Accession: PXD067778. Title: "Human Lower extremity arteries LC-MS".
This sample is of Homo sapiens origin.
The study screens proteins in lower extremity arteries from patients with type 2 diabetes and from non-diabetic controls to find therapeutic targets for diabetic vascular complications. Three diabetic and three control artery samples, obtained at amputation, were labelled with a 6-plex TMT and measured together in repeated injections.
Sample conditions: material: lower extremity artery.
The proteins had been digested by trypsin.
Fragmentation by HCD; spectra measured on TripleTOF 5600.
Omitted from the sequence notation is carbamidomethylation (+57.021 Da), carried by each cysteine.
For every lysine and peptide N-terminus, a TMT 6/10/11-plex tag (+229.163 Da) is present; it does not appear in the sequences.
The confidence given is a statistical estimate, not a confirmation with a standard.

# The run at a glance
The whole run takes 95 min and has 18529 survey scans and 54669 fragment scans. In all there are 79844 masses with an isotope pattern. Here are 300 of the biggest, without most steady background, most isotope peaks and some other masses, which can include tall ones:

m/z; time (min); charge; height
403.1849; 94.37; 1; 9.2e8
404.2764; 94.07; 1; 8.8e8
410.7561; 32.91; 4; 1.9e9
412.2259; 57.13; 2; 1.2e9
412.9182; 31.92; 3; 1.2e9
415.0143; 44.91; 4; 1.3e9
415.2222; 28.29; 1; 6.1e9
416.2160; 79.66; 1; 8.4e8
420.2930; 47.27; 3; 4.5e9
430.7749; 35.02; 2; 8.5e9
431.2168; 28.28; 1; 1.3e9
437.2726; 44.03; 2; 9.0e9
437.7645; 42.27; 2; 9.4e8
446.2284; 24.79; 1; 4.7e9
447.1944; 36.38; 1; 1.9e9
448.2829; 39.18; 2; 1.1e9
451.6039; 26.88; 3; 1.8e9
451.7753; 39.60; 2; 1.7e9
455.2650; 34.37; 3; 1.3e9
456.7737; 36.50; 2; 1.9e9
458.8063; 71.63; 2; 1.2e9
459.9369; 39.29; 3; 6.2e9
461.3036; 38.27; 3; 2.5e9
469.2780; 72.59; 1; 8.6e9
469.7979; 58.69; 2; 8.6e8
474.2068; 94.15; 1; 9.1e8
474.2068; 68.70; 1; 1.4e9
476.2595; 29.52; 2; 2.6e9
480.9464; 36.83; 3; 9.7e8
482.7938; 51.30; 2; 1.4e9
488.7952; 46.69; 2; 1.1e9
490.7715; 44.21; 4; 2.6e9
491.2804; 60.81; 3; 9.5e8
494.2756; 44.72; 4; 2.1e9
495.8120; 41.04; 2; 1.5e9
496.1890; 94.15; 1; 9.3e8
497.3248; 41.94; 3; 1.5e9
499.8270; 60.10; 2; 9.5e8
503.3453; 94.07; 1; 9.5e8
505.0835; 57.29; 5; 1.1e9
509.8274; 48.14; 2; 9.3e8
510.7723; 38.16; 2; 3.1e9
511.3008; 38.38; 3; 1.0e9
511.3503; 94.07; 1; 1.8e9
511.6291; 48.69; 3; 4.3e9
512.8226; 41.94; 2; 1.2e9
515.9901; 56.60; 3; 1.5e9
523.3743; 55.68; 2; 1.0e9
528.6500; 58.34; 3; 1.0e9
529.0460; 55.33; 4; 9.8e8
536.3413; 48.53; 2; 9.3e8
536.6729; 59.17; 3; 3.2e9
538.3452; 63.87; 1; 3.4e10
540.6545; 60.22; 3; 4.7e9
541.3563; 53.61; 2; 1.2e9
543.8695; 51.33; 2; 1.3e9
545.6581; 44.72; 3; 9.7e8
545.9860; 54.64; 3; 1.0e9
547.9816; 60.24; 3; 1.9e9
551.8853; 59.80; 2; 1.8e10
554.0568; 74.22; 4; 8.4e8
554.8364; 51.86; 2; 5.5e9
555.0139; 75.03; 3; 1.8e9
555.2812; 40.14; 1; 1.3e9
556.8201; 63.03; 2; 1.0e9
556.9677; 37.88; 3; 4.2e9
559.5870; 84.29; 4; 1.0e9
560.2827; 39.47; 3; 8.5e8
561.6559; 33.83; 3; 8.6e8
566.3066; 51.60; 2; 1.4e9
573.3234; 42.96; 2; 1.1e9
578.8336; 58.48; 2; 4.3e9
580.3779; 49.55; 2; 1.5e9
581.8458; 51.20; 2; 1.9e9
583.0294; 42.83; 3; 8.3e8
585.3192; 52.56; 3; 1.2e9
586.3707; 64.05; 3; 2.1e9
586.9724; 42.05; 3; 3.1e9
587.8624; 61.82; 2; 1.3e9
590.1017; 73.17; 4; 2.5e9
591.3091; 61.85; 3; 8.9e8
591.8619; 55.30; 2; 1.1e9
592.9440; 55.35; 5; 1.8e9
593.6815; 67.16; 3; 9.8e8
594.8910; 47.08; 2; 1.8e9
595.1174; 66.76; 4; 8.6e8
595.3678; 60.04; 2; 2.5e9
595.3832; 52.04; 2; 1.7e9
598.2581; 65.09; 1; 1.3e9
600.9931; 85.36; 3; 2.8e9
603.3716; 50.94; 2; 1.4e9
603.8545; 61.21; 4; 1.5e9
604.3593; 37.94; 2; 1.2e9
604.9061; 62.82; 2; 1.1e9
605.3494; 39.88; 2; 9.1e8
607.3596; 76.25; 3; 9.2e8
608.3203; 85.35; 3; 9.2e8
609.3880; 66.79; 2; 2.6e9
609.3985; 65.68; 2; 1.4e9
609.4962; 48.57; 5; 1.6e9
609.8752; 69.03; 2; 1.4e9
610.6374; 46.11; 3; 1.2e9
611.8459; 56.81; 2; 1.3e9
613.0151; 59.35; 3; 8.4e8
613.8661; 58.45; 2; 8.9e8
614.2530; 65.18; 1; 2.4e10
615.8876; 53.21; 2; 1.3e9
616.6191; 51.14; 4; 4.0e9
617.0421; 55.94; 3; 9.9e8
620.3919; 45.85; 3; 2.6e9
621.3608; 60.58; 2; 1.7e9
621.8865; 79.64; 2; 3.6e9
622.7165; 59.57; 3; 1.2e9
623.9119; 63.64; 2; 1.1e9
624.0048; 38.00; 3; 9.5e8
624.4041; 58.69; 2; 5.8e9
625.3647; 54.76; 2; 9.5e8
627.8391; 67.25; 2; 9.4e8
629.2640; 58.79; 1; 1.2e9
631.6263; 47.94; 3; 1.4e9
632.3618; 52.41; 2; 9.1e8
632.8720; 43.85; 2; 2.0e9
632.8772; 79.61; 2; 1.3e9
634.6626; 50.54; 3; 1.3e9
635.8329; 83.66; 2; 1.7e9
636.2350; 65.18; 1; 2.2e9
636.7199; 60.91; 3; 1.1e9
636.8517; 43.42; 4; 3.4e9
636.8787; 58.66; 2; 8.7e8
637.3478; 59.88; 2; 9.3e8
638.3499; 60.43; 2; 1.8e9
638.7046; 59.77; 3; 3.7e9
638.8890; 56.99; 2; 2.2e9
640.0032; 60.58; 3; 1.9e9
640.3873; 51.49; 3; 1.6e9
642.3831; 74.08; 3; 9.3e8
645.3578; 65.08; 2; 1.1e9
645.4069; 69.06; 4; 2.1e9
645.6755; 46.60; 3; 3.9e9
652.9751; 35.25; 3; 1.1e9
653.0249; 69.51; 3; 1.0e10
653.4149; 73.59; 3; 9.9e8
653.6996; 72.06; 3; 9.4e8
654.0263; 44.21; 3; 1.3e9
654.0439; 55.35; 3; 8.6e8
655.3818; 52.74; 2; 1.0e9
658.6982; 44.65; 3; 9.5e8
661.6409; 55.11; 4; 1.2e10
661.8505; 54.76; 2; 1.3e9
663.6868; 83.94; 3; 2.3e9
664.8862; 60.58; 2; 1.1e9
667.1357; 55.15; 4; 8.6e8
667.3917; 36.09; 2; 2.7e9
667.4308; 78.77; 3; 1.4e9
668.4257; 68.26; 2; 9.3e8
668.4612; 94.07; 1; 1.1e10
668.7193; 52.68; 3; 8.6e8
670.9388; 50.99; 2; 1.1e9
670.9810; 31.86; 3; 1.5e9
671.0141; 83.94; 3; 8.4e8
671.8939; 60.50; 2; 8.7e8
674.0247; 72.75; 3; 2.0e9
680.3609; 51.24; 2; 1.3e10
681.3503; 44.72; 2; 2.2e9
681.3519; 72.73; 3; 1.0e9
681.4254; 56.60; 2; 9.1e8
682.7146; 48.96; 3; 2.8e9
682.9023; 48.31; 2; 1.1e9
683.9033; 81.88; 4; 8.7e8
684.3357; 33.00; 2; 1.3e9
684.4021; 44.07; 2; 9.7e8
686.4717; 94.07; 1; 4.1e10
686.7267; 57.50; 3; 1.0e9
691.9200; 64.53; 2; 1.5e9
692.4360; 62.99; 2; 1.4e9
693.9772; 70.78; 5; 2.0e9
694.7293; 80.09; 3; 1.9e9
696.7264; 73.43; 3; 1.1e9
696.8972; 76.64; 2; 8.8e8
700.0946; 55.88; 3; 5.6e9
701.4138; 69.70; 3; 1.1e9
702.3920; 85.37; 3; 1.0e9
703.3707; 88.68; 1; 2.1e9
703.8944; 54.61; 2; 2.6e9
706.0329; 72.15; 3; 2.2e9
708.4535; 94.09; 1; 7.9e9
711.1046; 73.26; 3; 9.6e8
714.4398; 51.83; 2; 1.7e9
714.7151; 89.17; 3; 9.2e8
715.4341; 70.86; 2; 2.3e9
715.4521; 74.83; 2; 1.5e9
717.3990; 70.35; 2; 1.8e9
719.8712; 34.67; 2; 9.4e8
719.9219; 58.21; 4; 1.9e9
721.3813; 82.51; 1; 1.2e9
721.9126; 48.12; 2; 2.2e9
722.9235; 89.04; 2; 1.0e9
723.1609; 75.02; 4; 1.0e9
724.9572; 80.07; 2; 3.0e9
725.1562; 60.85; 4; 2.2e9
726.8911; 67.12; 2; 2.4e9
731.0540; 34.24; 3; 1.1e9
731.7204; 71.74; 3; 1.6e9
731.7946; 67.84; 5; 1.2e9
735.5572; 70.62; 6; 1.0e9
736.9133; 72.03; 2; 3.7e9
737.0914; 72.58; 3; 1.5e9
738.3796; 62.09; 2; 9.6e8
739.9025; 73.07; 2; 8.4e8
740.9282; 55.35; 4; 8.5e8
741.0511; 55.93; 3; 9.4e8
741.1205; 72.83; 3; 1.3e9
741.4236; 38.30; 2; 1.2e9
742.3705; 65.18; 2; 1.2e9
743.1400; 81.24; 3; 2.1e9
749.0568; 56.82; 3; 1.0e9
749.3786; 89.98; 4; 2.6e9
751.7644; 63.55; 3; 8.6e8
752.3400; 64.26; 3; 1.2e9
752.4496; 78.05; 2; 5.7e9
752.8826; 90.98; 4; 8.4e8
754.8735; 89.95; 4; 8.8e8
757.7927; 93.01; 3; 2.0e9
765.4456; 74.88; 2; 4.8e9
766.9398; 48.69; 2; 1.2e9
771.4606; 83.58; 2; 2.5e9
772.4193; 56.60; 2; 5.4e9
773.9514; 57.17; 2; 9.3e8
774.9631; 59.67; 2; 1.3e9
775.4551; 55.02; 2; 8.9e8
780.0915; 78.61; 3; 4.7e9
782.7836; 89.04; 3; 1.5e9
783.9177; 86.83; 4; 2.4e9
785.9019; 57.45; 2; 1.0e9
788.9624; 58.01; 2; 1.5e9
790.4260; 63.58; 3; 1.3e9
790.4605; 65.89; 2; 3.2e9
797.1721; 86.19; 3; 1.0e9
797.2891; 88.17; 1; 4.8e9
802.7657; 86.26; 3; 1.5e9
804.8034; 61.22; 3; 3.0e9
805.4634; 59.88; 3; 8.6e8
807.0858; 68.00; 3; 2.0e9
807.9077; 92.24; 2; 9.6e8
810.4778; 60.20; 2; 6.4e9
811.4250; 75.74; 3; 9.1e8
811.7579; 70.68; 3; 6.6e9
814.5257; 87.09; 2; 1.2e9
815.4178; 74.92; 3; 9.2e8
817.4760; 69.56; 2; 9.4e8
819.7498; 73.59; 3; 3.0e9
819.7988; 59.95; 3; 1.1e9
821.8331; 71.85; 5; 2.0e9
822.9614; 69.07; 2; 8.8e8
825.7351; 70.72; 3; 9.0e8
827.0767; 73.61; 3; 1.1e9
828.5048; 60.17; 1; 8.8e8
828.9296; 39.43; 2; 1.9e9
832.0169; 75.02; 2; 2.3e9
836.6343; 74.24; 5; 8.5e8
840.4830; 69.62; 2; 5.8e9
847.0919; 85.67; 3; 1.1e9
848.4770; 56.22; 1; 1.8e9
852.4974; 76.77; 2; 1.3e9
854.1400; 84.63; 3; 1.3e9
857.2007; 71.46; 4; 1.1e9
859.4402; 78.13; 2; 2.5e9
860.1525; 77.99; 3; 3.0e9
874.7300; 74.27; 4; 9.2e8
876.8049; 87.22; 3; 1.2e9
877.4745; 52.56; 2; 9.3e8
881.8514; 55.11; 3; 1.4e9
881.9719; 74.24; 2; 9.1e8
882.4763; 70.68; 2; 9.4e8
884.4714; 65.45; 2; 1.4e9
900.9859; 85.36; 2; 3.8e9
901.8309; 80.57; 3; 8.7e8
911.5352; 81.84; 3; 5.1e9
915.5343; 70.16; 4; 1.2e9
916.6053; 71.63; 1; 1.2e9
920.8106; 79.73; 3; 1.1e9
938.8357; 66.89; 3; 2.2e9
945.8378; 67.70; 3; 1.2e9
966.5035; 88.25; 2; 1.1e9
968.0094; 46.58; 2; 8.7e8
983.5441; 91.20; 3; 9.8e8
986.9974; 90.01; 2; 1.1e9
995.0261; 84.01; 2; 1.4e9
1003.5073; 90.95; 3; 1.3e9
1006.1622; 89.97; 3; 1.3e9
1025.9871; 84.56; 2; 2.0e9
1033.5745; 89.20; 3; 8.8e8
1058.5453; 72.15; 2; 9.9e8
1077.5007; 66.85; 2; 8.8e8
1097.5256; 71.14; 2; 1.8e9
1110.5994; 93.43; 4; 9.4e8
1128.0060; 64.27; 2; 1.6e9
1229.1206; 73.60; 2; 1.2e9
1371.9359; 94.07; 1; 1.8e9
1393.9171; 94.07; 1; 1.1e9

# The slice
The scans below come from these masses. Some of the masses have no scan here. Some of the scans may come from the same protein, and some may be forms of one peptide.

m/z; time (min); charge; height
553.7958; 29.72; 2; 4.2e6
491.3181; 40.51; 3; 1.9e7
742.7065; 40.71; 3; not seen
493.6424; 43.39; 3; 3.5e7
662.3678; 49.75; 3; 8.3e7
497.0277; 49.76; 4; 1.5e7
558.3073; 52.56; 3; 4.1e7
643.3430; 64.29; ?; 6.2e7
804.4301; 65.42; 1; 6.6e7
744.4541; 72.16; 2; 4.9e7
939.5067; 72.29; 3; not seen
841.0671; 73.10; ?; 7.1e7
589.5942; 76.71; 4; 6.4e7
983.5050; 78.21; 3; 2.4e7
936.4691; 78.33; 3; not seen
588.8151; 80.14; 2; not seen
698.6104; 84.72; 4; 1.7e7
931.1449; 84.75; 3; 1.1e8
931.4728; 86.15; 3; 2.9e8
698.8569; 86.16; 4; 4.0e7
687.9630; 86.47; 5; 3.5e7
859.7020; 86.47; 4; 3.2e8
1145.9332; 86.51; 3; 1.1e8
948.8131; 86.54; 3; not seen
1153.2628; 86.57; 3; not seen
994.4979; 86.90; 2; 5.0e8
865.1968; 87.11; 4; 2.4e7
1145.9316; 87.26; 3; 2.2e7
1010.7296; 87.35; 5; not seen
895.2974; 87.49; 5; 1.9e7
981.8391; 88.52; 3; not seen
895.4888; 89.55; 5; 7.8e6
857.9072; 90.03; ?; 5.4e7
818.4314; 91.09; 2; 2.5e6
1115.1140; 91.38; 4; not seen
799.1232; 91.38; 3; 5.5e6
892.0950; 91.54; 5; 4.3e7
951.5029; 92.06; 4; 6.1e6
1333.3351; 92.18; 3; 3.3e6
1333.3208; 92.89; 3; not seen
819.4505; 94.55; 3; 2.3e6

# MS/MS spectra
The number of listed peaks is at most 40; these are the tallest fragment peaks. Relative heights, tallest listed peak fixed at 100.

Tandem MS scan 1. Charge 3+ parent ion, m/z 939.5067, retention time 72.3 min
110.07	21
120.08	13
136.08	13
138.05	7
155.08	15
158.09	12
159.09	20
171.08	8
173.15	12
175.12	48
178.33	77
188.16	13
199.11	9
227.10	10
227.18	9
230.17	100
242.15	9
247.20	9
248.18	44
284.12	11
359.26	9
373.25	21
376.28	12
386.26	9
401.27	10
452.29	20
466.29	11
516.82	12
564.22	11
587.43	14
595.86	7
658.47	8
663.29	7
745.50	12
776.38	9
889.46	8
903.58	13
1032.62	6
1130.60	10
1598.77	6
Matched peaks: y1 at 175.12, y4 at 564.22, y5 at 663.29, y6 at 776.38, y7 at 889.46, y10 at 1130.60, y15 at 1598.77, b1 at 587.43, b2 at 658.47, b3 at 745.50, b3²⁺ at 373.25, b4²⁺ at 466.29, b5 at 1032.62, b5²⁺ at 516.82, y1-NH3 at 158.09, internal GAI at 242.15, internal GPE at 284.12, immonium W at 159.09, intact tag at 230.17
Proposed peptides:
  KASWTWGPEGQGAILLVNCDR	high
Protein: Protein-arginine deiminase type-2 (PADI2, Q9Y2J8)

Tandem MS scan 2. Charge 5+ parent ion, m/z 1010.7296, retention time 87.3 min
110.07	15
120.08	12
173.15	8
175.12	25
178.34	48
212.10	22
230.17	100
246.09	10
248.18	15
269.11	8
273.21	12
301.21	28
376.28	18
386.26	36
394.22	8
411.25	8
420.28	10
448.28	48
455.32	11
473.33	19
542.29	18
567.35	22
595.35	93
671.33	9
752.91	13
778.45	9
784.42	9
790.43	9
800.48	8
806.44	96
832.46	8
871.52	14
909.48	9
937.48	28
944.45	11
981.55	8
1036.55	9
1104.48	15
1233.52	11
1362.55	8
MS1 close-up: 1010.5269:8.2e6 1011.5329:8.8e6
Matched peaks: y1 at 175.12, y3 at 411.25, y4 at 542.29, y5 at 671.33, y6 at 784.42, y7 at 944.45, y8 at 1104.48, y9 at 1233.52, y10 at 1362.55, b1 at 301.21, b2 at 448.28, b3 at 595.35, b5 at 806.44, b6 at 937.48, b7 at 1036.55, y3-NH3 at 394.22, a1 at 273.21, a2 at 420.28, a3 at 567.35, a5 at 778.45, a6 at 909.48, internal PN at 212.10, internal NM at 246.09, internal MH at 269.11, internal PK at 455.32, immonium H at 110.07, immonium F at 120.08, intact tag at 230.17
Proposed peptides:
  AFFPNMVNMIVLDKDLGIPKPFGPQVEEECCLEMHVR via the M+2 peak	fairly high
Protein: Protein-arginine deiminase type-2 (PADI2, Q9Y2J8)

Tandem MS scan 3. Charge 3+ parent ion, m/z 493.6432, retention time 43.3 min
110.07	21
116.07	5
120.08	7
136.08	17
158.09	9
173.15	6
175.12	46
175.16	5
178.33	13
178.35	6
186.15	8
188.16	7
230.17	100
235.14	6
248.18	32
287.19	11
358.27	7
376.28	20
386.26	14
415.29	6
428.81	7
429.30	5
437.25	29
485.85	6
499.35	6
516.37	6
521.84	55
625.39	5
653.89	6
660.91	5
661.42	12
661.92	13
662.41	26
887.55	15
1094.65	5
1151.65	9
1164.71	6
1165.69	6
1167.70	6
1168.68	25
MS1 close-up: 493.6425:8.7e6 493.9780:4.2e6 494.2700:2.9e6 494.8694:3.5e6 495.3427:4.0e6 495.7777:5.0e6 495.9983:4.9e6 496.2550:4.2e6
Matched peaks: y1 at 175.12, y3 at 437.25, b1 at 287.19, b2 at 386.26, b3 at 499.35, b4²⁺ at 428.81, b6²⁺ at 521.84, y1-NH3 at 158.09, a2 at 358.27, immonium Y at 136.08, intact tag at 230.17
Proposed peptides:
  GVLKADYVR	high
Protein: Myosin regulatory light chain 2, ventricular/cardiac muscle isoform (MYL2, P10916)

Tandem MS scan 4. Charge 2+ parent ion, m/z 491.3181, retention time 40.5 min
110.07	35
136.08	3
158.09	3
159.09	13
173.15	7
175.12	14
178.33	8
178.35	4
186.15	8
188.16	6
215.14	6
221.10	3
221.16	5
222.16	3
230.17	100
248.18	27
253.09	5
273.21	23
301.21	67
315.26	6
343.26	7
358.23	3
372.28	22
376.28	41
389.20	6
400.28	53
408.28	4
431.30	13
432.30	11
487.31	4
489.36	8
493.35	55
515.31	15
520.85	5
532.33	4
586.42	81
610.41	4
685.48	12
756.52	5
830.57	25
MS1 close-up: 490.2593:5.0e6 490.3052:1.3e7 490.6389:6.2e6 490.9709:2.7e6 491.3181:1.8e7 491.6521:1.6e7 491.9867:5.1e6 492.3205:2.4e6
Matched peaks: no assignments
Proposed peptides: not identified

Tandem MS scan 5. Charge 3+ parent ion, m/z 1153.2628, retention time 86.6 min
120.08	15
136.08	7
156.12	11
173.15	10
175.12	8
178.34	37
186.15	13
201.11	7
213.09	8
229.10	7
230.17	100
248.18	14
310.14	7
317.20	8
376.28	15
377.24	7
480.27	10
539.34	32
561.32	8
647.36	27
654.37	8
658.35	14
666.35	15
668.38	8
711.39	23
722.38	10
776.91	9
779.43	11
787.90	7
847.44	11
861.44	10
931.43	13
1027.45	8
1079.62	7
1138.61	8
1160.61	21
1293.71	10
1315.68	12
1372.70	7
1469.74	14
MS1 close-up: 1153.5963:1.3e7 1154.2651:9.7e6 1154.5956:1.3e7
Matched peaks: no assignments
Proposed peptides: no confident match

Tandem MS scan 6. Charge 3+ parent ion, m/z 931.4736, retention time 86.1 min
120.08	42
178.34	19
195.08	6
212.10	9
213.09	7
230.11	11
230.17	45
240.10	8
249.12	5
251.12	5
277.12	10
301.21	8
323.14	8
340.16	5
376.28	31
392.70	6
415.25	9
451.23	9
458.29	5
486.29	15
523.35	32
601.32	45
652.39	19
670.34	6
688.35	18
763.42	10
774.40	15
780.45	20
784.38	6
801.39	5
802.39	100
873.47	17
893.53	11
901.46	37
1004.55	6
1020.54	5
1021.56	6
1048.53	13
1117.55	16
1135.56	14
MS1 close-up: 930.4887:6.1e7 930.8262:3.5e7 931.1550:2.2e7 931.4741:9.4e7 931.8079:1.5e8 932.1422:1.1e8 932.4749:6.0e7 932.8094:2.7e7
Matched peaks: y1 at 376.28, y2 at 523.35, y3 at 652.39, y4 at 780.45, y5 at 893.53, b1 at 301.21, b3 at 415.25, b4 at 486.29, b5 at 601.32, b6 at 688.35, b7 at 802.39, b8 at 901.46, b9 at 1048.53, b10 at 1135.56, y4-NH3 at 763.42, b6-H2O at 670.34, b7-H2O at 784.38, b10-H2O at 1117.55, a4 at 458.29, a7 at 774.40, a8 at 873.47, a9 at 1020.54, internal QT-H2O at 212.10, internal QT at 230.11, internal FE-CO at 249.12, internal FE at 277.12, immonium F at 120.08, intact tag at 230.17
Proposed peptides:
  AGGAN[Deamidated]SNVFSMFEQTQIQEFK	high
Protein: Myosin regulatory light chain 2, ventricular/cardiac muscle isoform (MYL2, P10916)

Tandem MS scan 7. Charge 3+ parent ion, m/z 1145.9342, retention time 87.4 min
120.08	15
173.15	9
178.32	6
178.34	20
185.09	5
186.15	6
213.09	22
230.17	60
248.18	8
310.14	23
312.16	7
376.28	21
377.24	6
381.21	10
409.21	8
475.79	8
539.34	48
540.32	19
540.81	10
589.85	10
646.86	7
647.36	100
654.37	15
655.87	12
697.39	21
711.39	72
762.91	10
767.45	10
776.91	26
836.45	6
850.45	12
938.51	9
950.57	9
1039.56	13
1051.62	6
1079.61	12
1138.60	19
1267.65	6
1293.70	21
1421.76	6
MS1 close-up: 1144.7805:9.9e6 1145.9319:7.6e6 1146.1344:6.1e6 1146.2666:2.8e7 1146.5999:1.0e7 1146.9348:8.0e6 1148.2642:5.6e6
Matched peaks: y1 at 376.28, y2 at 539.34, y3 at 654.37, y4 at 767.45, y6 at 938.51, y7 at 1039.56, b1 at 377.24, b4 at 950.57, b4²⁺ at 475.79, b5 at 1079.61, b6²⁺ at 589.85, b7 at 1293.70, b7²⁺ at 647.36, b8 at 1421.76, b8²⁺ at 711.39, b9²⁺ at 776.91, b10²⁺ at 850.45, a5 at 1051.62, internal PD-CO at 185.09, internal PD at 213.09, internal PPD at 310.14, internal PDV at 312.16, internal PPDV at 409.21, immonium F at 120.08, intact tag at 230.17
Proposed peptides:
  FSKEEVDQMFAAFPPDVTGNLDYK	high
Protein: Myosin regulatory light chain 2, ventricular/cardiac muscle isoform (MYL2, P10916)

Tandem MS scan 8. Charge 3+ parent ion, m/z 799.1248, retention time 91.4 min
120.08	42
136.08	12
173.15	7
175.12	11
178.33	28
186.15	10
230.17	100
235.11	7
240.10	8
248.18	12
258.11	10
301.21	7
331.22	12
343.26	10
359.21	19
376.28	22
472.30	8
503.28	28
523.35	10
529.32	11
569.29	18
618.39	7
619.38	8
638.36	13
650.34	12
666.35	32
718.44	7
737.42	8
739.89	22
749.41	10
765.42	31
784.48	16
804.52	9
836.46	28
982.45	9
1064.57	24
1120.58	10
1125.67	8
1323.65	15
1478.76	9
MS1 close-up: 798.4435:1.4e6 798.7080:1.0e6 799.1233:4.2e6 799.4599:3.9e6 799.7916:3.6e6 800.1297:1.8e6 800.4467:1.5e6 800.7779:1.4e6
Matched peaks: y1 at 376.28, y2 at 523.35, y5 at 804.52, b1 at 359.21, b3 at 529.32, b11 at 1478.76, a1 at 331.22, immonium F at 120.08, intact tag at 230.17
Proposed peptides:
  ELGLTEQDIIDLPALFK with a sodium ion in place of a proton (+21.982 Da) (unlocalised)	low
Protein: Protein-arginine deiminase type-2 (PADI2, Q9Y2J8), if the peptide is right

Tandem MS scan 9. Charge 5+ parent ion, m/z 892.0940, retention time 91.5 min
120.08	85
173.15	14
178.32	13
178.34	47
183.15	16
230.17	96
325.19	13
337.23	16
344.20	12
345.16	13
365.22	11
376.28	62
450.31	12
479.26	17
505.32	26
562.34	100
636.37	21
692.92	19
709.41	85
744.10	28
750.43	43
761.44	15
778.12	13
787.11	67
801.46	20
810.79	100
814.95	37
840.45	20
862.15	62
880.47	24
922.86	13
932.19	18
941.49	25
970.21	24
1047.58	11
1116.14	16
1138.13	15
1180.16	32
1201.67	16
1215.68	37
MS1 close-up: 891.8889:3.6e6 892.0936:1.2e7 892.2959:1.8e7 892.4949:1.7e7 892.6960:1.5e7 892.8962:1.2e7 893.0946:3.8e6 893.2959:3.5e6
Matched peaks: y1 at 376.28, y2 at 505.32, y3 at 562.34, y4 at 709.41, y5 at 840.45, y6 at 941.49, b4²⁺ at 450.31, b7²⁺ at 636.37, b8²⁺ at 692.92, b9²⁺ at 750.43, b10²⁺ at 814.95, b11²⁺ at 880.47, b13³⁺ at 744.10, b14²⁺ at 1180.16, b14³⁺ at 787.11, b15²⁺ at 1215.68, b15³⁺ at 810.79, b17³⁺ at 862.15, b19³⁺ at 932.19, b20³⁺ at 970.21, internal PIN at 325.19, internal PGPI at 365.22, internal PGPIN at 479.26, immonium F at 120.08, intact tag at 230.17
Proposed peptides:
  VNVKNEEIDEMIKEAPGPINFTVFLTMFGEK	high
Protein: Myosin regulatory light chain 2, ventricular/cardiac muscle isoform (MYL2, P10916)

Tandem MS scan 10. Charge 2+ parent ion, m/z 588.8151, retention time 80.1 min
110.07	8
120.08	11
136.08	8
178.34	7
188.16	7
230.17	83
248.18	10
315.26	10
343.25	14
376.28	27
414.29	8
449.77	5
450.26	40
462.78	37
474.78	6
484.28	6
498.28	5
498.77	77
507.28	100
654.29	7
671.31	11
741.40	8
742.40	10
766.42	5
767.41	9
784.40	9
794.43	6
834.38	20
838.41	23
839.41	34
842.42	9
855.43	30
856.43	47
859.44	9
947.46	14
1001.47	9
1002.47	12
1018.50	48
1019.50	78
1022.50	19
Matched peaks: no assignments
Proposed peptides: no peptide assigned

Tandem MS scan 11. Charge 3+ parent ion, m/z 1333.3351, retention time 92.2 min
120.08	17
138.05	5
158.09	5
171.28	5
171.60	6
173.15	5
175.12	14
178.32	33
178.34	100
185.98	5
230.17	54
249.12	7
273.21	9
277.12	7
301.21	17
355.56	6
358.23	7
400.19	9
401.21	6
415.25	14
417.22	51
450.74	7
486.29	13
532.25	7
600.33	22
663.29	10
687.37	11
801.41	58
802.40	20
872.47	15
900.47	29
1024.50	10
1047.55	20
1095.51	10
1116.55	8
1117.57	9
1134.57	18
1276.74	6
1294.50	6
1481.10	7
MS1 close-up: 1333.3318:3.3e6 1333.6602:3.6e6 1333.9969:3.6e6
Matched peaks: y1 at 175.12, y3 at 417.22, y4 at 532.25, y5 at 663.29, y8 at 1024.50, b1 at 301.21, b2 at 358.23, b3 at 415.25, b4 at 486.29, b5 at 600.33, b6 at 687.37, b7 at 801.41, b8 at 900.47, b9 at 1047.55, b10 at 1134.57, y1-NH3 at 158.09, y3-NH3 at 400.19, b10-H2O at 1116.55, a1 at 273.21, a8 at 872.47, internal FT at 249.12, internal FE at 277.12, immonium F at 120.08, intact tag at 230.17
Proposed peptides:
  AGGANSNVFSMFEQTQIQEFKEAFTIMDQNR via the M+1 peak	fairly high
Protein: Myosin regulatory light chain 2, ventricular/cardiac muscle isoform (MYL2, P10916)

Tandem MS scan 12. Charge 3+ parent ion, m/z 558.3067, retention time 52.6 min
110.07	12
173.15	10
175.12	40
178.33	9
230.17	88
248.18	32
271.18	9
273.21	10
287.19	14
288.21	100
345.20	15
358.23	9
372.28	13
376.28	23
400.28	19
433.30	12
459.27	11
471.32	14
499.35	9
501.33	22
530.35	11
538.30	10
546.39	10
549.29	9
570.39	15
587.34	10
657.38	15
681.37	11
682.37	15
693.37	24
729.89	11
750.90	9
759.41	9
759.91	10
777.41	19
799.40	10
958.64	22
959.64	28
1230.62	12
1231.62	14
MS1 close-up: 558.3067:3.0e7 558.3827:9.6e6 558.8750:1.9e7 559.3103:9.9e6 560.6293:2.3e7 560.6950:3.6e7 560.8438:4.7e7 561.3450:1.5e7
Matched peaks: y1 at 175.12, y2 at 288.21, b1 at 345.20, b3 at 549.29, b5 at 777.41, b8²⁺ at 693.37, y2-NH3 at 271.18, intact tag at 230.17
Proposed peptides:
  DGFIDKNDLR with a sodium ion in place of a proton (+21.982 Da); the site is not settled	fairly high
Protein: Myosin regulatory light chain 2, ventricular/cardiac muscle isoform (MYL2, P10916)

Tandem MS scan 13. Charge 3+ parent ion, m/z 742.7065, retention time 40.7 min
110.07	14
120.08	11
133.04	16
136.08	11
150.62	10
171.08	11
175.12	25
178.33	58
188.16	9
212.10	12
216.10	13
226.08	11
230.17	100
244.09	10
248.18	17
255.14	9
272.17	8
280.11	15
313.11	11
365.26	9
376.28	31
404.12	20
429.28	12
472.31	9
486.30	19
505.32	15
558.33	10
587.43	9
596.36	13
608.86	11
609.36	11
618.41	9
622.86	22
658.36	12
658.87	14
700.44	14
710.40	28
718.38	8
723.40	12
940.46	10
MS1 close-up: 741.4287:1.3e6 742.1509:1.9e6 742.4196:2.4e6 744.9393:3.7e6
Matched peaks: no assignments
Proposed peptides: unidentified

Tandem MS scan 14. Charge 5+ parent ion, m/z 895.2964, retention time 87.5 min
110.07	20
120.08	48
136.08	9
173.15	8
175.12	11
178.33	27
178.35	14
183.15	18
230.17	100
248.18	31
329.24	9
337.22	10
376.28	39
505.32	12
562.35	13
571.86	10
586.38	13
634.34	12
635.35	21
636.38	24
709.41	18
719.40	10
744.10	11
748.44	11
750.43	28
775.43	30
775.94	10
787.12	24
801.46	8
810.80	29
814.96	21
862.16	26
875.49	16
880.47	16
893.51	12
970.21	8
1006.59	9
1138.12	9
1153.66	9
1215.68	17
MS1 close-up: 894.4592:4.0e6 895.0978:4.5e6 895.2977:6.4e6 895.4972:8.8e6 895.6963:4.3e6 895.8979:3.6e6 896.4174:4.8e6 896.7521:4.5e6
Against scan 9, this peptide measures about 16.01 Da heavier. The peaks in common include that scan's b15²⁺, b15³⁺, b17³⁺, b20³⁺, y1, y2, y3 and y4.
Matched peaks: y1 at 376.28, y2 at 505.32, y3 at 562.35, y4 at 709.41, b1 at 329.24, b6²⁺ at 571.86, b7²⁺ at 636.38, b9²⁺ at 750.43, b10²⁺ at 814.96, b11²⁺ at 880.47, b13³⁺ at 744.10, b14³⁺ at 787.12, b15²⁺ at 1215.68, b15³⁺ at 810.80, b17³⁺ at 862.16, b20³⁺ at 970.21, y6-CH4SO at 893.51, y7-CH4SO at 1006.59, y8-CH4SO at 1153.66, immonium F at 120.08, intact tag at 230.17
Proposed peptides:
  VNVKNEEIDEMIKEAPGPINFTVFLTM[Oxidation]FGEK	fairly high
Protein: Myosin regulatory light chain 2, ventricular/cardiac muscle isoform (MYL2, P10916)

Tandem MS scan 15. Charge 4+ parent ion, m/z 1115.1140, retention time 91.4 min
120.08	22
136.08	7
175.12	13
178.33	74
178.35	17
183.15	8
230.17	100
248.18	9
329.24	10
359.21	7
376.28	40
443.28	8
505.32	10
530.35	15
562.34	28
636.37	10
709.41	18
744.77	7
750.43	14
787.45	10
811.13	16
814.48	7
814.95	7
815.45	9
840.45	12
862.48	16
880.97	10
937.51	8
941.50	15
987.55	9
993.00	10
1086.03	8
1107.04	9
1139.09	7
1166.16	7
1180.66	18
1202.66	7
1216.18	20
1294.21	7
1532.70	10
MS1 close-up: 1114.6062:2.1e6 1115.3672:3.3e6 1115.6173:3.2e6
Matched peaks: y1 at 376.28, y2 at 505.32, y3 at 562.34, y4 at 709.41, y5 at 840.45, y6 at 941.50, y14²⁺ at 937.51, y19³⁺ at 862.48, b1 at 329.24, b2 at 443.28, b7²⁺ at 636.37, b9²⁺ at 750.43, b10²⁺ at 814.95, immonium F at 120.08, intact tag at 230.17, b10²⁺ 13C at 815.45
Proposed peptides:
  VNVKNEEIDEMIKEAPGPIN[Deamidated]FTVFLTMFGEK	low
  VNVKNEEIDEMIKEAPGPINFTVFLTMFGEK via the M+1 peak	very low
  VNVKN[Deamidated]EEIDEMIKEAPGPINFTVFLTMFGEK	very low
Protein: Myosin regulatory light chain 2, ventricular/cardiac muscle isoform (MYL2, P10916)

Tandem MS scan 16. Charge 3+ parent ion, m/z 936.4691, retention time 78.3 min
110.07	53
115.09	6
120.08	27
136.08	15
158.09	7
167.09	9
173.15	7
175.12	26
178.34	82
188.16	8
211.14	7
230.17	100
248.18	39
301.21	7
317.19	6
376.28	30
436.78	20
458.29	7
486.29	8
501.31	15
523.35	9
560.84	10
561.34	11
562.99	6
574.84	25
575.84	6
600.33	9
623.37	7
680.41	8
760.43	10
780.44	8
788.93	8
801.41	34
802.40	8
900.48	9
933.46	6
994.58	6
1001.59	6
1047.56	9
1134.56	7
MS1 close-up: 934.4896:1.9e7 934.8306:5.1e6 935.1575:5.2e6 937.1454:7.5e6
Relative to scan 6, the neutral mass is about 14.99 Da heavier. Recurring here: scan 6's b1, b4, y1, y2 and y4.
Matched peaks: y1 at 376.28, y2 at 523.35, y4 at 780.44, b1 at 301.21, b4 at 486.29, b5 at 600.33, b7 at 801.41, b8 at 900.48, b9 at 1047.56, b10 at 1134.56, a4 at 458.29, immonium F at 120.08, intact tag at 230.17
Proposed peptides:
  AGGANSNVFSM[Oxidation]FEQTQIQEFK	fairly high
Protein: Myosin regulatory light chain 2, ventricular/cardiac muscle isoform (MYL2, P10916)

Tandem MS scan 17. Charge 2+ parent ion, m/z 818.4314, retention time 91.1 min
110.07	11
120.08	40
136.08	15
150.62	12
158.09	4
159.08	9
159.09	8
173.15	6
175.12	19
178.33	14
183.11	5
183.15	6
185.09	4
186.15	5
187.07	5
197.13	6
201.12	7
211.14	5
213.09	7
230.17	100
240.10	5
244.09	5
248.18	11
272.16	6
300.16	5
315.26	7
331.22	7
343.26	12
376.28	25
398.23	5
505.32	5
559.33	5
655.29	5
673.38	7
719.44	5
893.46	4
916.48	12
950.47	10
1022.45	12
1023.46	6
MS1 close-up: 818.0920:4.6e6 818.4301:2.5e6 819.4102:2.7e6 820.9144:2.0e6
Matched peaks: no assignments
Proposed peptides: not identified

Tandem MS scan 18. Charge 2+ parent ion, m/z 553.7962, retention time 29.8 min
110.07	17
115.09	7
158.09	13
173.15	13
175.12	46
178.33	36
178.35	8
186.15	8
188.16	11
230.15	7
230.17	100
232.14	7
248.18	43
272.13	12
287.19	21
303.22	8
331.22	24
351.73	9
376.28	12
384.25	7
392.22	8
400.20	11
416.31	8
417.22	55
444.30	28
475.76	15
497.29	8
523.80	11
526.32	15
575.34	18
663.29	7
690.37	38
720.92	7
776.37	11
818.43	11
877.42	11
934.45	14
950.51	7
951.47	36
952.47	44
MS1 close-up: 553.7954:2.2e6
Matched peaks: y1 at 175.12, y3 at 417.22, y5 at 663.29, y6 at 776.37, b1 at 331.22, b2 at 444.30, b3 at 575.34, b4 at 690.37, b5 at 818.43, y1-NH3 at 158.09, y2-NH3 at 272.13, y3-NH3 at 400.20, a1 at 303.22, a2 at 416.31, intact tag at 230.17
Proposed peptides:
  TIMDQNR	high
Protein: Myosin regulatory light chain 2, ventricular/cardiac muscle isoform (MYL2, P10916) (or a close relative)

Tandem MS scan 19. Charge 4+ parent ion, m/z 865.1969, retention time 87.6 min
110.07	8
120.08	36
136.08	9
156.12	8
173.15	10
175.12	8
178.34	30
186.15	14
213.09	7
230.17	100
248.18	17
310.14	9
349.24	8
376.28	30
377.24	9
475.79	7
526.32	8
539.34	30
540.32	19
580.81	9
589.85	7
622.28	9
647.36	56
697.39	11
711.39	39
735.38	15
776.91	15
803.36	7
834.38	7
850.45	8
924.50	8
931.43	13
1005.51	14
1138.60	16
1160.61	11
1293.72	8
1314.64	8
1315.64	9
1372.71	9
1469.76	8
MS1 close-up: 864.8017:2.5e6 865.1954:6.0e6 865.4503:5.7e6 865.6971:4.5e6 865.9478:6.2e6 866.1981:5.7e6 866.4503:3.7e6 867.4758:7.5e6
Against scan 7, this peptide measures about 21.98 Da heavier. The peaks in common include scan 7's b6²⁺, b7, b7²⁺, b8²⁺, b9²⁺, b10²⁺, y1 and y2.
Matched peaks: y1 at 376.28, y2 at 539.34, y8 at 1160.61, y8²⁺ at 580.81, y10 at 1372.71, y11 at 1469.76, y11²⁺ at 735.38, b1 at 377.24, b4²⁺ at 475.79, b5²⁺ at 540.32, b6²⁺ at 589.85, b7 at 1293.72, b7²⁺ at 647.36, b8²⁺ at 711.39, b9²⁺ at 776.91, b10²⁺ at 850.45, a1 at 349.24, internal PD at 213.09, internal PPD at 310.14, immonium F at 120.08, immonium Y at 136.08, intact tag at 230.17
Proposed peptides:
  FSKEEVDQMFAAFPPDVTGNLDYK and a sodium ion in place of a proton (+21.982 Da), position not fixed by the fragments	fairly high
Protein: Myosin regulatory light chain 2, ventricular/cardiac muscle isoform (MYL2, P10916)

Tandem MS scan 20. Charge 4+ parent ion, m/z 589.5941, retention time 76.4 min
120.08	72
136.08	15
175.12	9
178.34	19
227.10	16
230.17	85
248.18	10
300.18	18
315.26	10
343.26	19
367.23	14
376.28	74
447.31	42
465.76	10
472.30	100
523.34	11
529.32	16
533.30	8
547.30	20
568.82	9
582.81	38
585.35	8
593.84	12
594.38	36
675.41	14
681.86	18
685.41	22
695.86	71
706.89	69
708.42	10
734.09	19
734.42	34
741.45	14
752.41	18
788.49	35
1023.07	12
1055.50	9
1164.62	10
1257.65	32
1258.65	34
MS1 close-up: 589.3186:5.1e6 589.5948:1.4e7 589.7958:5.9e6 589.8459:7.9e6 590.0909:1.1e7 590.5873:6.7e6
Matched peaks: y1 at 376.28, y2 at 523.34, y3 at 594.38, y8²⁺ at 593.84, y10²⁺ at 706.89, b1 at 343.26, b5²⁺ at 472.30, b7²⁺ at 585.35, a1 at 315.26, immonium F at 120.08, intact tag at 230.17
Proposed peptides:
  LKGADPEETILNAFK, carrying a sodium ion in place of a proton (+21.982 Da) at an undetermined site	fairly high
Protein: Myosin regulatory light chain 2, ventricular/cardiac muscle isoform (MYL2, P10916)

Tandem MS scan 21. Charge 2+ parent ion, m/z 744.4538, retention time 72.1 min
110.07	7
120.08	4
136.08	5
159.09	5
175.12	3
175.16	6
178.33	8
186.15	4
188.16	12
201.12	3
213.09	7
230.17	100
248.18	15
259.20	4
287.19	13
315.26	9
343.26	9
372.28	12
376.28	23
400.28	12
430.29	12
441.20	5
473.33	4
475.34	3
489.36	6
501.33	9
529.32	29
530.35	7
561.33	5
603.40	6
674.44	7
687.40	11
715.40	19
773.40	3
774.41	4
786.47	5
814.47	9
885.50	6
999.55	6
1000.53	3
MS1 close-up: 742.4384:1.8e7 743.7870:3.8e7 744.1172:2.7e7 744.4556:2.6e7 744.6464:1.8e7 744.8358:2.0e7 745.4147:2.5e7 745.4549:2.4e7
Matched peaks: y1 at 376.28, y2 at 489.36, y3 at 603.40, y4 at 674.44, b1 at 287.19, b2 at 400.28, b3 at 529.32, b4 at 715.40, b5 at 814.47, b6 at 885.50, b7 at 999.55, a1 at 259.20, a2 at 372.28, a3 at 501.33, a4 at 687.40, a5 at 786.47, immonium W at 159.09, intact tag at 230.17
Proposed peptides:
  GLEWVANIK	high
Protein: Immunoglobulin heavy variable 3-7 (IGHV3-7, P01780)

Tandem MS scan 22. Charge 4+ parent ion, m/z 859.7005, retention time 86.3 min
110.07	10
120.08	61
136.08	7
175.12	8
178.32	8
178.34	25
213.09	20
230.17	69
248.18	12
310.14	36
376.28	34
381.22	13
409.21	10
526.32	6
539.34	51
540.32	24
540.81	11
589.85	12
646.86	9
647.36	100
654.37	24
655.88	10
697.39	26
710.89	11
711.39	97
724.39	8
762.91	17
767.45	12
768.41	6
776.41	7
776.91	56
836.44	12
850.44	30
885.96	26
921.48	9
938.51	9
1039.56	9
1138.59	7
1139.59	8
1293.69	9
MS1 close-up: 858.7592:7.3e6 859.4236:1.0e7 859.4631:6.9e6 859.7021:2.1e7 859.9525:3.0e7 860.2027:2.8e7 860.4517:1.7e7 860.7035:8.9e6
Same neutral mass as scan 7, at another charge. Recurring here: that scan's b9²⁺, b10²⁺, y1, y2, y3, y4, y6 and y7.
Matched peaks: y1 at 376.28, y2 at 539.34, y3 at 654.37, y4 at 767.45, y6 at 938.51, y7 at 1039.56, y11²⁺ at 724.39, b6²⁺ at 589.85, b7 at 1293.69, b7²⁺ at 647.36, b8²⁺ at 711.39, b9²⁺ at 776.91, b10²⁺ at 850.44, b11²⁺ at 885.96, b12²⁺ at 921.48, internal PD at 213.09, internal PPD at 310.14, internal PPDV at 409.21, immonium F at 120.08, immonium Y at 136.08, intact tag at 230.17
Proposed peptides:
  FSKEEVDQMFAAFPPDVTGNLDYK	high
Protein: Myosin regulatory light chain 2, ventricular/cardiac muscle isoform (MYL2, P10916)

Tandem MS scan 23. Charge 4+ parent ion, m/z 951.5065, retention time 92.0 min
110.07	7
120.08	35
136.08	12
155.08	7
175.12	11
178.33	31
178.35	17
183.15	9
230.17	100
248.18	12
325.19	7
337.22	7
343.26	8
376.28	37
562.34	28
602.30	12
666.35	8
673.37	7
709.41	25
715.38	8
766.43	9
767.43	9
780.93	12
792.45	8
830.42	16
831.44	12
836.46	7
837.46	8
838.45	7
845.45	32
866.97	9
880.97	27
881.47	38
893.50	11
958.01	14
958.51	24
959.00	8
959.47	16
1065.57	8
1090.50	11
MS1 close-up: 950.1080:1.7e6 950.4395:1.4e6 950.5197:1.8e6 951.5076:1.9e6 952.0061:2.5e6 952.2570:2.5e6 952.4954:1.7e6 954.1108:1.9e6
Relative to scan 14, this peptide measures about 669.45 Da lighter. Recurring here: that scan's y1, y3 and y4. Moved by the same mass, divided by the ion's charge: that scan's b15²⁺ to 880.97 (b11²⁺ here).
Matched peaks: y1 at 376.28, y3 at 562.34, y4 at 709.41, b3 at 602.30, b4 at 715.38, b5 at 830.42, b7 at 1090.50, b9²⁺ at 780.93, b10²⁺ at 845.45, b11²⁺ at 880.97, b13²⁺ at 958.01, y5-CH4SO at 792.45, y6-CH4SO at 893.50, y12-NH3²⁺ at 831.44, internal PIN at 325.19, immonium F at 120.08, intact tag at 230.17, b11²⁺ 13C at 881.47, b13²⁺ 13C at 958.51
Proposed peptides:
  NEEIDEMIKEAPGPINFTVFLTM[Oxidation]FGEK	fairly high
Protein: Myosin regulatory light chain 2, ventricular/cardiac muscle isoform (MYL2, P10916)

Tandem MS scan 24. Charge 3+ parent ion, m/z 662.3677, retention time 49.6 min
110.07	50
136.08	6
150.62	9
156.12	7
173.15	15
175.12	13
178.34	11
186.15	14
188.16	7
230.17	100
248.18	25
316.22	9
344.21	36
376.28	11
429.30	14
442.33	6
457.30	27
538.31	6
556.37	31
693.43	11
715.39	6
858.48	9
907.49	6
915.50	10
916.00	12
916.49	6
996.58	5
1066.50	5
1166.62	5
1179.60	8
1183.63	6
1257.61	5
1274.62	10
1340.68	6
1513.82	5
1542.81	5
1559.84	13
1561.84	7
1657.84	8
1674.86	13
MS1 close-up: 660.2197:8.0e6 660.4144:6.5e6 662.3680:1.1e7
Matched peaks: y7 at 1066.50, y8 at 1179.60, b1 at 344.21, b2 at 457.30, b3 at 556.37, b4 at 693.43, a1 at 316.22, a2 at 429.30, immonium H at 110.07, intact tag at 230.17
Proposed peptides:
  NLVHIITHGEEKD with a sodium ion in place of a proton (+21.982 Da) (unlocalised)	fairly high
Protein: Myosin regulatory light chain 2, ventricular/cardiac muscle isoform (MYL2, P10916)

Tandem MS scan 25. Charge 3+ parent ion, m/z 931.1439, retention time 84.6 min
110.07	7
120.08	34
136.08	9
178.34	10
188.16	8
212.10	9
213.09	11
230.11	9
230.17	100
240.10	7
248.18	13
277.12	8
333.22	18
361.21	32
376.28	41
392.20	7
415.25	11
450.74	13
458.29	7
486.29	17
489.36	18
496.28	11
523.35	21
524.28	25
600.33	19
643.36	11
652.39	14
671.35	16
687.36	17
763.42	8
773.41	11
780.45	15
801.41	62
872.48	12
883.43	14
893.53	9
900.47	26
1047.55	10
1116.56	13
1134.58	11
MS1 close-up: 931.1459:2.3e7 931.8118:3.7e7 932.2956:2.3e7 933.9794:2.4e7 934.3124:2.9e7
Against scan 6, the neutral mass is about 0.99 Da lighter. Shared peaks include scan 6's b3, b4, y1, y2, y3, y4 and y5. Shifted by that mass: scan 6's b5 to 600.33, b6 to 687.36, b7 to 801.41, b8 to 900.47, b9 to 1047.55.
Matched peaks: y1 at 376.28, y2 at 523.35, y3 at 652.39, y4 at 780.45, y5 at 893.53, b3 at 415.25, b4 at 486.29, b5 at 600.33, b6 at 687.36, b7 at 801.41, b8 at 900.47, b9 at 1047.55, b10 at 1134.58, y4-NH3 at 763.42, b10-H2O at 1116.56, a4 at 458.29, a7 at 773.41, a8 at 872.48, internal QT-H2O at 212.10, internal QT at 230.11, internal FE at 277.12, immonium F at 120.08, intact tag at 230.17
Proposed peptides:
  AGGANSNVFSMFEQTQIQEFK	high
Protein: Myosin regulatory light chain 2, ventricular/cardiac muscle isoform (MYL2, P10916)

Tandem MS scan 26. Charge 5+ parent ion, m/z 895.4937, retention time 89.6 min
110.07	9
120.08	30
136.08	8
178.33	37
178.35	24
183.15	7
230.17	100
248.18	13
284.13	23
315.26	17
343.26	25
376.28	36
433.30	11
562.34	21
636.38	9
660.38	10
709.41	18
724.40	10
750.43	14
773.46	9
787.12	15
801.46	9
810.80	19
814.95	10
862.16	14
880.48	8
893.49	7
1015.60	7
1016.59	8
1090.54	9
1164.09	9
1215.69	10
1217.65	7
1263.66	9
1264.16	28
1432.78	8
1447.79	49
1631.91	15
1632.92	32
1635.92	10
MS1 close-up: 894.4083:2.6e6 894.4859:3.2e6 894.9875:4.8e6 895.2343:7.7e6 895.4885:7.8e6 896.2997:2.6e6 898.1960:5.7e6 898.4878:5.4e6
Matched peaks: y1 at 376.28, y3 at 562.34, y4 at 709.41, y8 at 1217.65, b7²⁺ at 636.38, b9²⁺ at 750.43, b10²⁺ at 814.95, b11²⁺ at 880.48, b14³⁺ at 787.12, b15²⁺ at 1215.69, b15³⁺ at 810.80, b17³⁺ at 862.16, y6-CH4SO at 893.49, immonium F at 120.08, intact tag at 230.17
Proposed peptides:
  VNVKNEEIDEMIKEAPGPINFTVFLTM[Oxidation]FGEK via the M+1 peak	medium
  VNVKNEEIDEMIKEAP[Oxidation]GPINFTVFLTMFGEK via the M+1 peak	very low
Protein: Myosin regulatory light chain 2, ventricular/cardiac muscle isoform (MYL2, P10916)

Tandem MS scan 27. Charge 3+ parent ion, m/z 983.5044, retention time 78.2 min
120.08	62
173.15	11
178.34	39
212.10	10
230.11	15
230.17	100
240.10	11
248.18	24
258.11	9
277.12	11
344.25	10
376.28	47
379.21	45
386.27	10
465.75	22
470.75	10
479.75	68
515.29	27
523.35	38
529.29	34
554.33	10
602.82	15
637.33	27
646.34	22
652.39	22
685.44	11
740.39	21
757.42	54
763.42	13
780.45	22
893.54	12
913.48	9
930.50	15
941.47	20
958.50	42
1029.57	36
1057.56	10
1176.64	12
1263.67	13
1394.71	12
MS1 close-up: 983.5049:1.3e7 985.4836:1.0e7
Relative to scan 6, this peptide measures about 156.09 Da heavier. The peaks in common include that scan's y1, y2, y3, y4 and y5. Shifted by that mass: scan 6's b5 to 757.42 (b6 here), b7 to 958.50 (b8 here), b8 to 1057.56 (b9 here).
Matched peaks: y1 at 376.28, y2 at 523.35, y3 at 652.39, y4 at 780.45, y5 at 893.54, b1 at 386.27, b6 at 757.42, b6²⁺ at 379.21, b8 at 958.50, b8²⁺ at 479.75, b9 at 1057.56, b9²⁺ at 529.29, b10²⁺ at 602.82, b11²⁺ at 646.34, y4-NH3 at 763.42, b4-NH3 at 554.33, b6-NH3 at 740.39, b8-NH3 at 941.47, b8-H2O²⁺ at 470.75, b11-H2O²⁺ at 637.33, a8 at 930.50, a9 at 1029.57, internal QT-H2O at 212.10, internal QT at 230.11, internal EQ-H2O at 240.10, internal EQ at 258.11, internal FE at 277.12, immonium F at 120.08, intact tag at 230.17
Proposed peptides:
  RAGGAN[Deamidated]SNVFSMFEQTQIQEFK	fairly high
Protein: Myosin regulatory light chain 2, ventricular/cardiac muscle isoform (MYL2, P10916)

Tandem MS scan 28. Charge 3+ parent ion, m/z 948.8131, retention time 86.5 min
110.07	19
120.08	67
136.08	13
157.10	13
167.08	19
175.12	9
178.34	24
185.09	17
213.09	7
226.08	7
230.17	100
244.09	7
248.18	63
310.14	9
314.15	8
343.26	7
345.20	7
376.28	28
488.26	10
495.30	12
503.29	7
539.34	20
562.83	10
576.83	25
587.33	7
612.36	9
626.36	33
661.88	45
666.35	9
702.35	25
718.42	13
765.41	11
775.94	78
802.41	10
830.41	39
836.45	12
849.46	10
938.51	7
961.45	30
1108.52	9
Against scan 22, this peptide measures about 591.36 Da lighter. Recurring here: scan 22's y1, y2 and y6. Moved by the same mass: that scan's b7 to 702.35 (b4 here).
Matched peaks: y1 at 376.28, y2 at 539.34, y6 at 938.51, b2 at 488.26, b3 at 587.33, b4 at 702.35, b5 at 830.41, b6 at 961.45, b7 at 1108.52, a5 at 802.41, internal PPD at 310.14, immonium F at 120.08, immonium Y at 136.08, intact tag at 230.17
Proposed peptides:
  EEVDQMFAAFPPDVTGNLDYK	fairly high
Protein: Myosin regulatory light chain 2, ventricular/cardiac muscle isoform (MYL2, P10916)

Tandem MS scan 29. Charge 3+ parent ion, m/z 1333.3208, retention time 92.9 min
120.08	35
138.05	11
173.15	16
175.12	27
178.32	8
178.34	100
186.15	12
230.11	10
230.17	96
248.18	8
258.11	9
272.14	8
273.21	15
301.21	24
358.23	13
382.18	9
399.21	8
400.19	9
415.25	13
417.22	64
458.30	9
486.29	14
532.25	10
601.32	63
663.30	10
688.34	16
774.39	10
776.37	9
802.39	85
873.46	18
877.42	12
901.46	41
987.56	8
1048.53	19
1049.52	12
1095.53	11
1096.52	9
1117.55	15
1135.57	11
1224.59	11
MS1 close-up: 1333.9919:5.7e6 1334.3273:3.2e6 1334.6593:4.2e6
Against scan 6, this peptide measures about 1205.54 Da heavier. Recurring here: scan 6's b3, b4, b5, b6, b7, b8, b9 and b10.
Matched peaks: y1 at 175.12, y3 at 417.22, y4 at 532.25, y5 at 663.30, y6 at 776.37, y7 at 877.42, y9 at 1095.53, y10 at 1224.59, b1 at 301.21, b2 at 358.23, b3 at 415.25, b4 at 486.29, b5 at 601.32, b6 at 688.34, b7 at 802.39, b8 at 901.46, b9 at 1048.53, b10 at 1135.57, y2-NH3 at 272.14, y3-H2O at 399.21, y3-NH3 at 400.19, b10-H2O at 1117.55, a1 at 273.21, a4 at 458.30, a8 at 873.46, internal QT at 230.11, internal EQ at 258.11, immonium F at 120.08, intact tag at 230.17
Proposed peptides:
  AGGAN[Deamidated]SNVFSMFEQTQIQEFKEAFTIMDQNR	high
Protein: Myosin regulatory light chain 2, ventricular/cardiac muscle isoform (MYL2, P10916)

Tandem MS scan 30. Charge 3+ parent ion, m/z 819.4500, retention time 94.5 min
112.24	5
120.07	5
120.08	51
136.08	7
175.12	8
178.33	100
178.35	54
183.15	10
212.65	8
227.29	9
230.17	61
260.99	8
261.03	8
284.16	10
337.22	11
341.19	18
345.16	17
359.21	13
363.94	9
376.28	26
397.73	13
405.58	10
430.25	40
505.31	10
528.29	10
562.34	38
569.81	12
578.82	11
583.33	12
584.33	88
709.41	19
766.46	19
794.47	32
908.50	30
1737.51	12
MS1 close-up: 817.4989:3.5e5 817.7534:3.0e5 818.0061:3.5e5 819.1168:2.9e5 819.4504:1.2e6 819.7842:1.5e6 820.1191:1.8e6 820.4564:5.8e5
Compared with scan 9, this peptide measures about 2000.11 Da lighter. Recurring here: that scan's y1, y2, y3 and y4.
Matched peaks: y1 at 376.28, y2 at 505.31, y3 at 562.34, y4 at 709.41, b1 at 359.21, b2 at 430.25, b4 at 584.33, b6 at 794.47, b7 at 908.50, immonium F at 120.08, intact tag at 230.17
Proposed peptides:
  EAPGPINFTVFLTMFGEK	high
Protein: Myosin regulatory light chain 2, ventricular/cardiac muscle isoform (MYL2, P10916) (or a close relative)

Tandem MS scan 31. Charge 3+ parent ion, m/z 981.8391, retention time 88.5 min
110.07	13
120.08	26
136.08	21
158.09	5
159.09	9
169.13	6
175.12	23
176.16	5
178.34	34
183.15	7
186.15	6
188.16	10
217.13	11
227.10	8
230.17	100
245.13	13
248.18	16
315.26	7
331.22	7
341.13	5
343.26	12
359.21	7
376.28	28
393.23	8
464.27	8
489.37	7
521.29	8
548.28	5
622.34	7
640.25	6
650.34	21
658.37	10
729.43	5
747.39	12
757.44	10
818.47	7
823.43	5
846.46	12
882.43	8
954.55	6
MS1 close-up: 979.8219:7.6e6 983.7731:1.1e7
Matched peaks: y1 at 175.12, b1 at 393.23, b2 at 464.27, b3 at 521.29, b4 at 650.34, b5 at 747.39, b6 at 846.46, y1-NH3 at 158.09, a4 at 622.34, immonium F at 120.08, immonium Y at 136.08, intact tag at 230.17
Proposed peptides:
  YAGEPVPFIEPPESFEFYAQQLR	medium
Protein: Leucine-rich PPR motif-containing protein, mitochondrial (LRPPRC, P42704), if the peptide is right

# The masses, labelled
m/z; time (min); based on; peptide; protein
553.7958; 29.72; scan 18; TIMDQNR; MYL2 (or a close relative)
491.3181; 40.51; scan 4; unlabelled; -
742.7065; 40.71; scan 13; unlabelled; -
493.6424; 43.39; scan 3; GVLKADYVR; MYL2
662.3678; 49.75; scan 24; NLVHIITHGEEKD with a sodium ion in place of a proton (+21.982 Da) (unlocalised); MYL2
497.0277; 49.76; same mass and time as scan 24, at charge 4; NLVHIITHGEEKD with a sodium ion in place of a proton (+21.982 Da); the site is not settled; MYL2
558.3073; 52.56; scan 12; DGFIDKNDLR with a sodium ion in place of a proton (+21.982 Da) (unlocalised); MYL2
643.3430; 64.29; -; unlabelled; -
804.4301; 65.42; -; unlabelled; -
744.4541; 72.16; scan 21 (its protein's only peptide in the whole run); GLEWVANIK; IGHV3-7 (rests on one peptide)
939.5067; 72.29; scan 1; KASWTWGPEGQGAILLVNCDR; PADI2
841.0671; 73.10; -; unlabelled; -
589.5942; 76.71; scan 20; LKGADPEETILNAFK + a sodium ion in place of a proton (+21.982 Da) (site open); MYL2
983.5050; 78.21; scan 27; RAGGAN[Deamidated]SNVFSMFEQTQIQEFK; MYL2
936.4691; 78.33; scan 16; AGGANSNVFSM[Oxidation]FEQTQIQEFK; MYL2
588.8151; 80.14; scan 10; unlabelled; -
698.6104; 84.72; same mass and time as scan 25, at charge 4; AGGANSNVFSMFEQTQIQEFK; MYL2
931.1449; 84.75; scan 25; AGGANSNVFSMFEQTQIQEFK; MYL2
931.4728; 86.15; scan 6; AGGAN[Deamidated]SNVFSMFEQTQIQEFK; MYL2
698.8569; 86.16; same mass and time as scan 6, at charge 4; AGGAN[Deamidated]SNVFSMFEQTQIQEFK; MYL2
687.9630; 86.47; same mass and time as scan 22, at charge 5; FSKEEVDQMFAAFPPDVTGNLDYK; MYL2
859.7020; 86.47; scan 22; FSKEEVDQMFAAFPPDVTGNLDYK; MYL2
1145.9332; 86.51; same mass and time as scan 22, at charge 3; FSKEEVDQMFAAFPPDVTGNLDYK; MYL2
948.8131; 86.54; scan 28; EEVDQMFAAFPPDVTGNLDYK; MYL2
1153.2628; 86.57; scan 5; unlabelled; -
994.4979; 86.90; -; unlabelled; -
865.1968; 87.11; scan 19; FSKEEVDQMFAAFPPDVTGNLDYK plus a sodium ion in place of a proton (+21.982 Da), site not determined; MYL2
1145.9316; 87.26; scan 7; FSKEEVDQMFAAFPPDVTGNLDYK; MYL2
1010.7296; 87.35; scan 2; AFFPNMVNMIVLDKDLGIPKPFGPQVEEECCLEMHVR via the M+2 peak; PADI2
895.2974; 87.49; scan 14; VNVKNEEIDEMIKEAPGPINFTVFLTM[Oxidation]FGEK; MYL2
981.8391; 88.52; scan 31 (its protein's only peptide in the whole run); YAGEPVPFIEPPESFEFYAQQLR (uncertain); LRPPRC, if the peptide is right (rests on one peptide)
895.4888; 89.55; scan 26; VNVKNEEIDEMIKEAPGPINFTVFLTM[Oxidation]FGEK via the M+1 peak (site uncertain); MYL2
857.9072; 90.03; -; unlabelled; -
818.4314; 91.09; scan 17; unlabelled; -
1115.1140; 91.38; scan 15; VNVKNEEIDEMIKEAPGPIN[Deamidated]FTVFLTMFGEK (uncertain); MYL2
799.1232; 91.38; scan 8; ELGLTEQDIIDLPALFK with a sodium ion in place of a proton (+21.982 Da); the site is not settled (only a guess); PADI2, if the peptide is right
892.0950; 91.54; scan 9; VNVKNEEIDEMIKEAPGPINFTVFLTMFGEK; MYL2
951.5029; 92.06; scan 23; NEEIDEMIKEAPGPINFTVFLTM[Oxidation]FGEK; MYL2
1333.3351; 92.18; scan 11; AGGANSNVFSMFEQTQIQEFKEAFTIMDQNR via the M+1 peak; MYL2
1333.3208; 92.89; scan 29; AGGAN[Deamidated]SNVFSMFEQTQIQEFKEAFTIMDQNR; MYL2
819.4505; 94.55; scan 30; EAPGPINFTVFLTMFGEK; MYL2 (or a close relative)

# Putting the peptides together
- Scans 1 and 2: 2 peptides of Protein-arginine deiminase type-2 (PADI2, Q9Y2J8). These scans cover residues 137-157 and 583-619 of its 665 residues. Scan 8 may belong here too.
- Scans 3, 6, 7, 9, 11, 12, 14, 15, 16, 18, 19, 20, 22, 23, 24, 25, 26, 27, 28, 29 and 30: 13 peptides of Myosin regulatory light chain 2, ventricular/cardiac muscle isoform (MYL2, P10916). These scans cover residues 9-50, 59-104, 112-120 and 130-166 of its 166 residues. 2 of the peptides could also come from a close relative.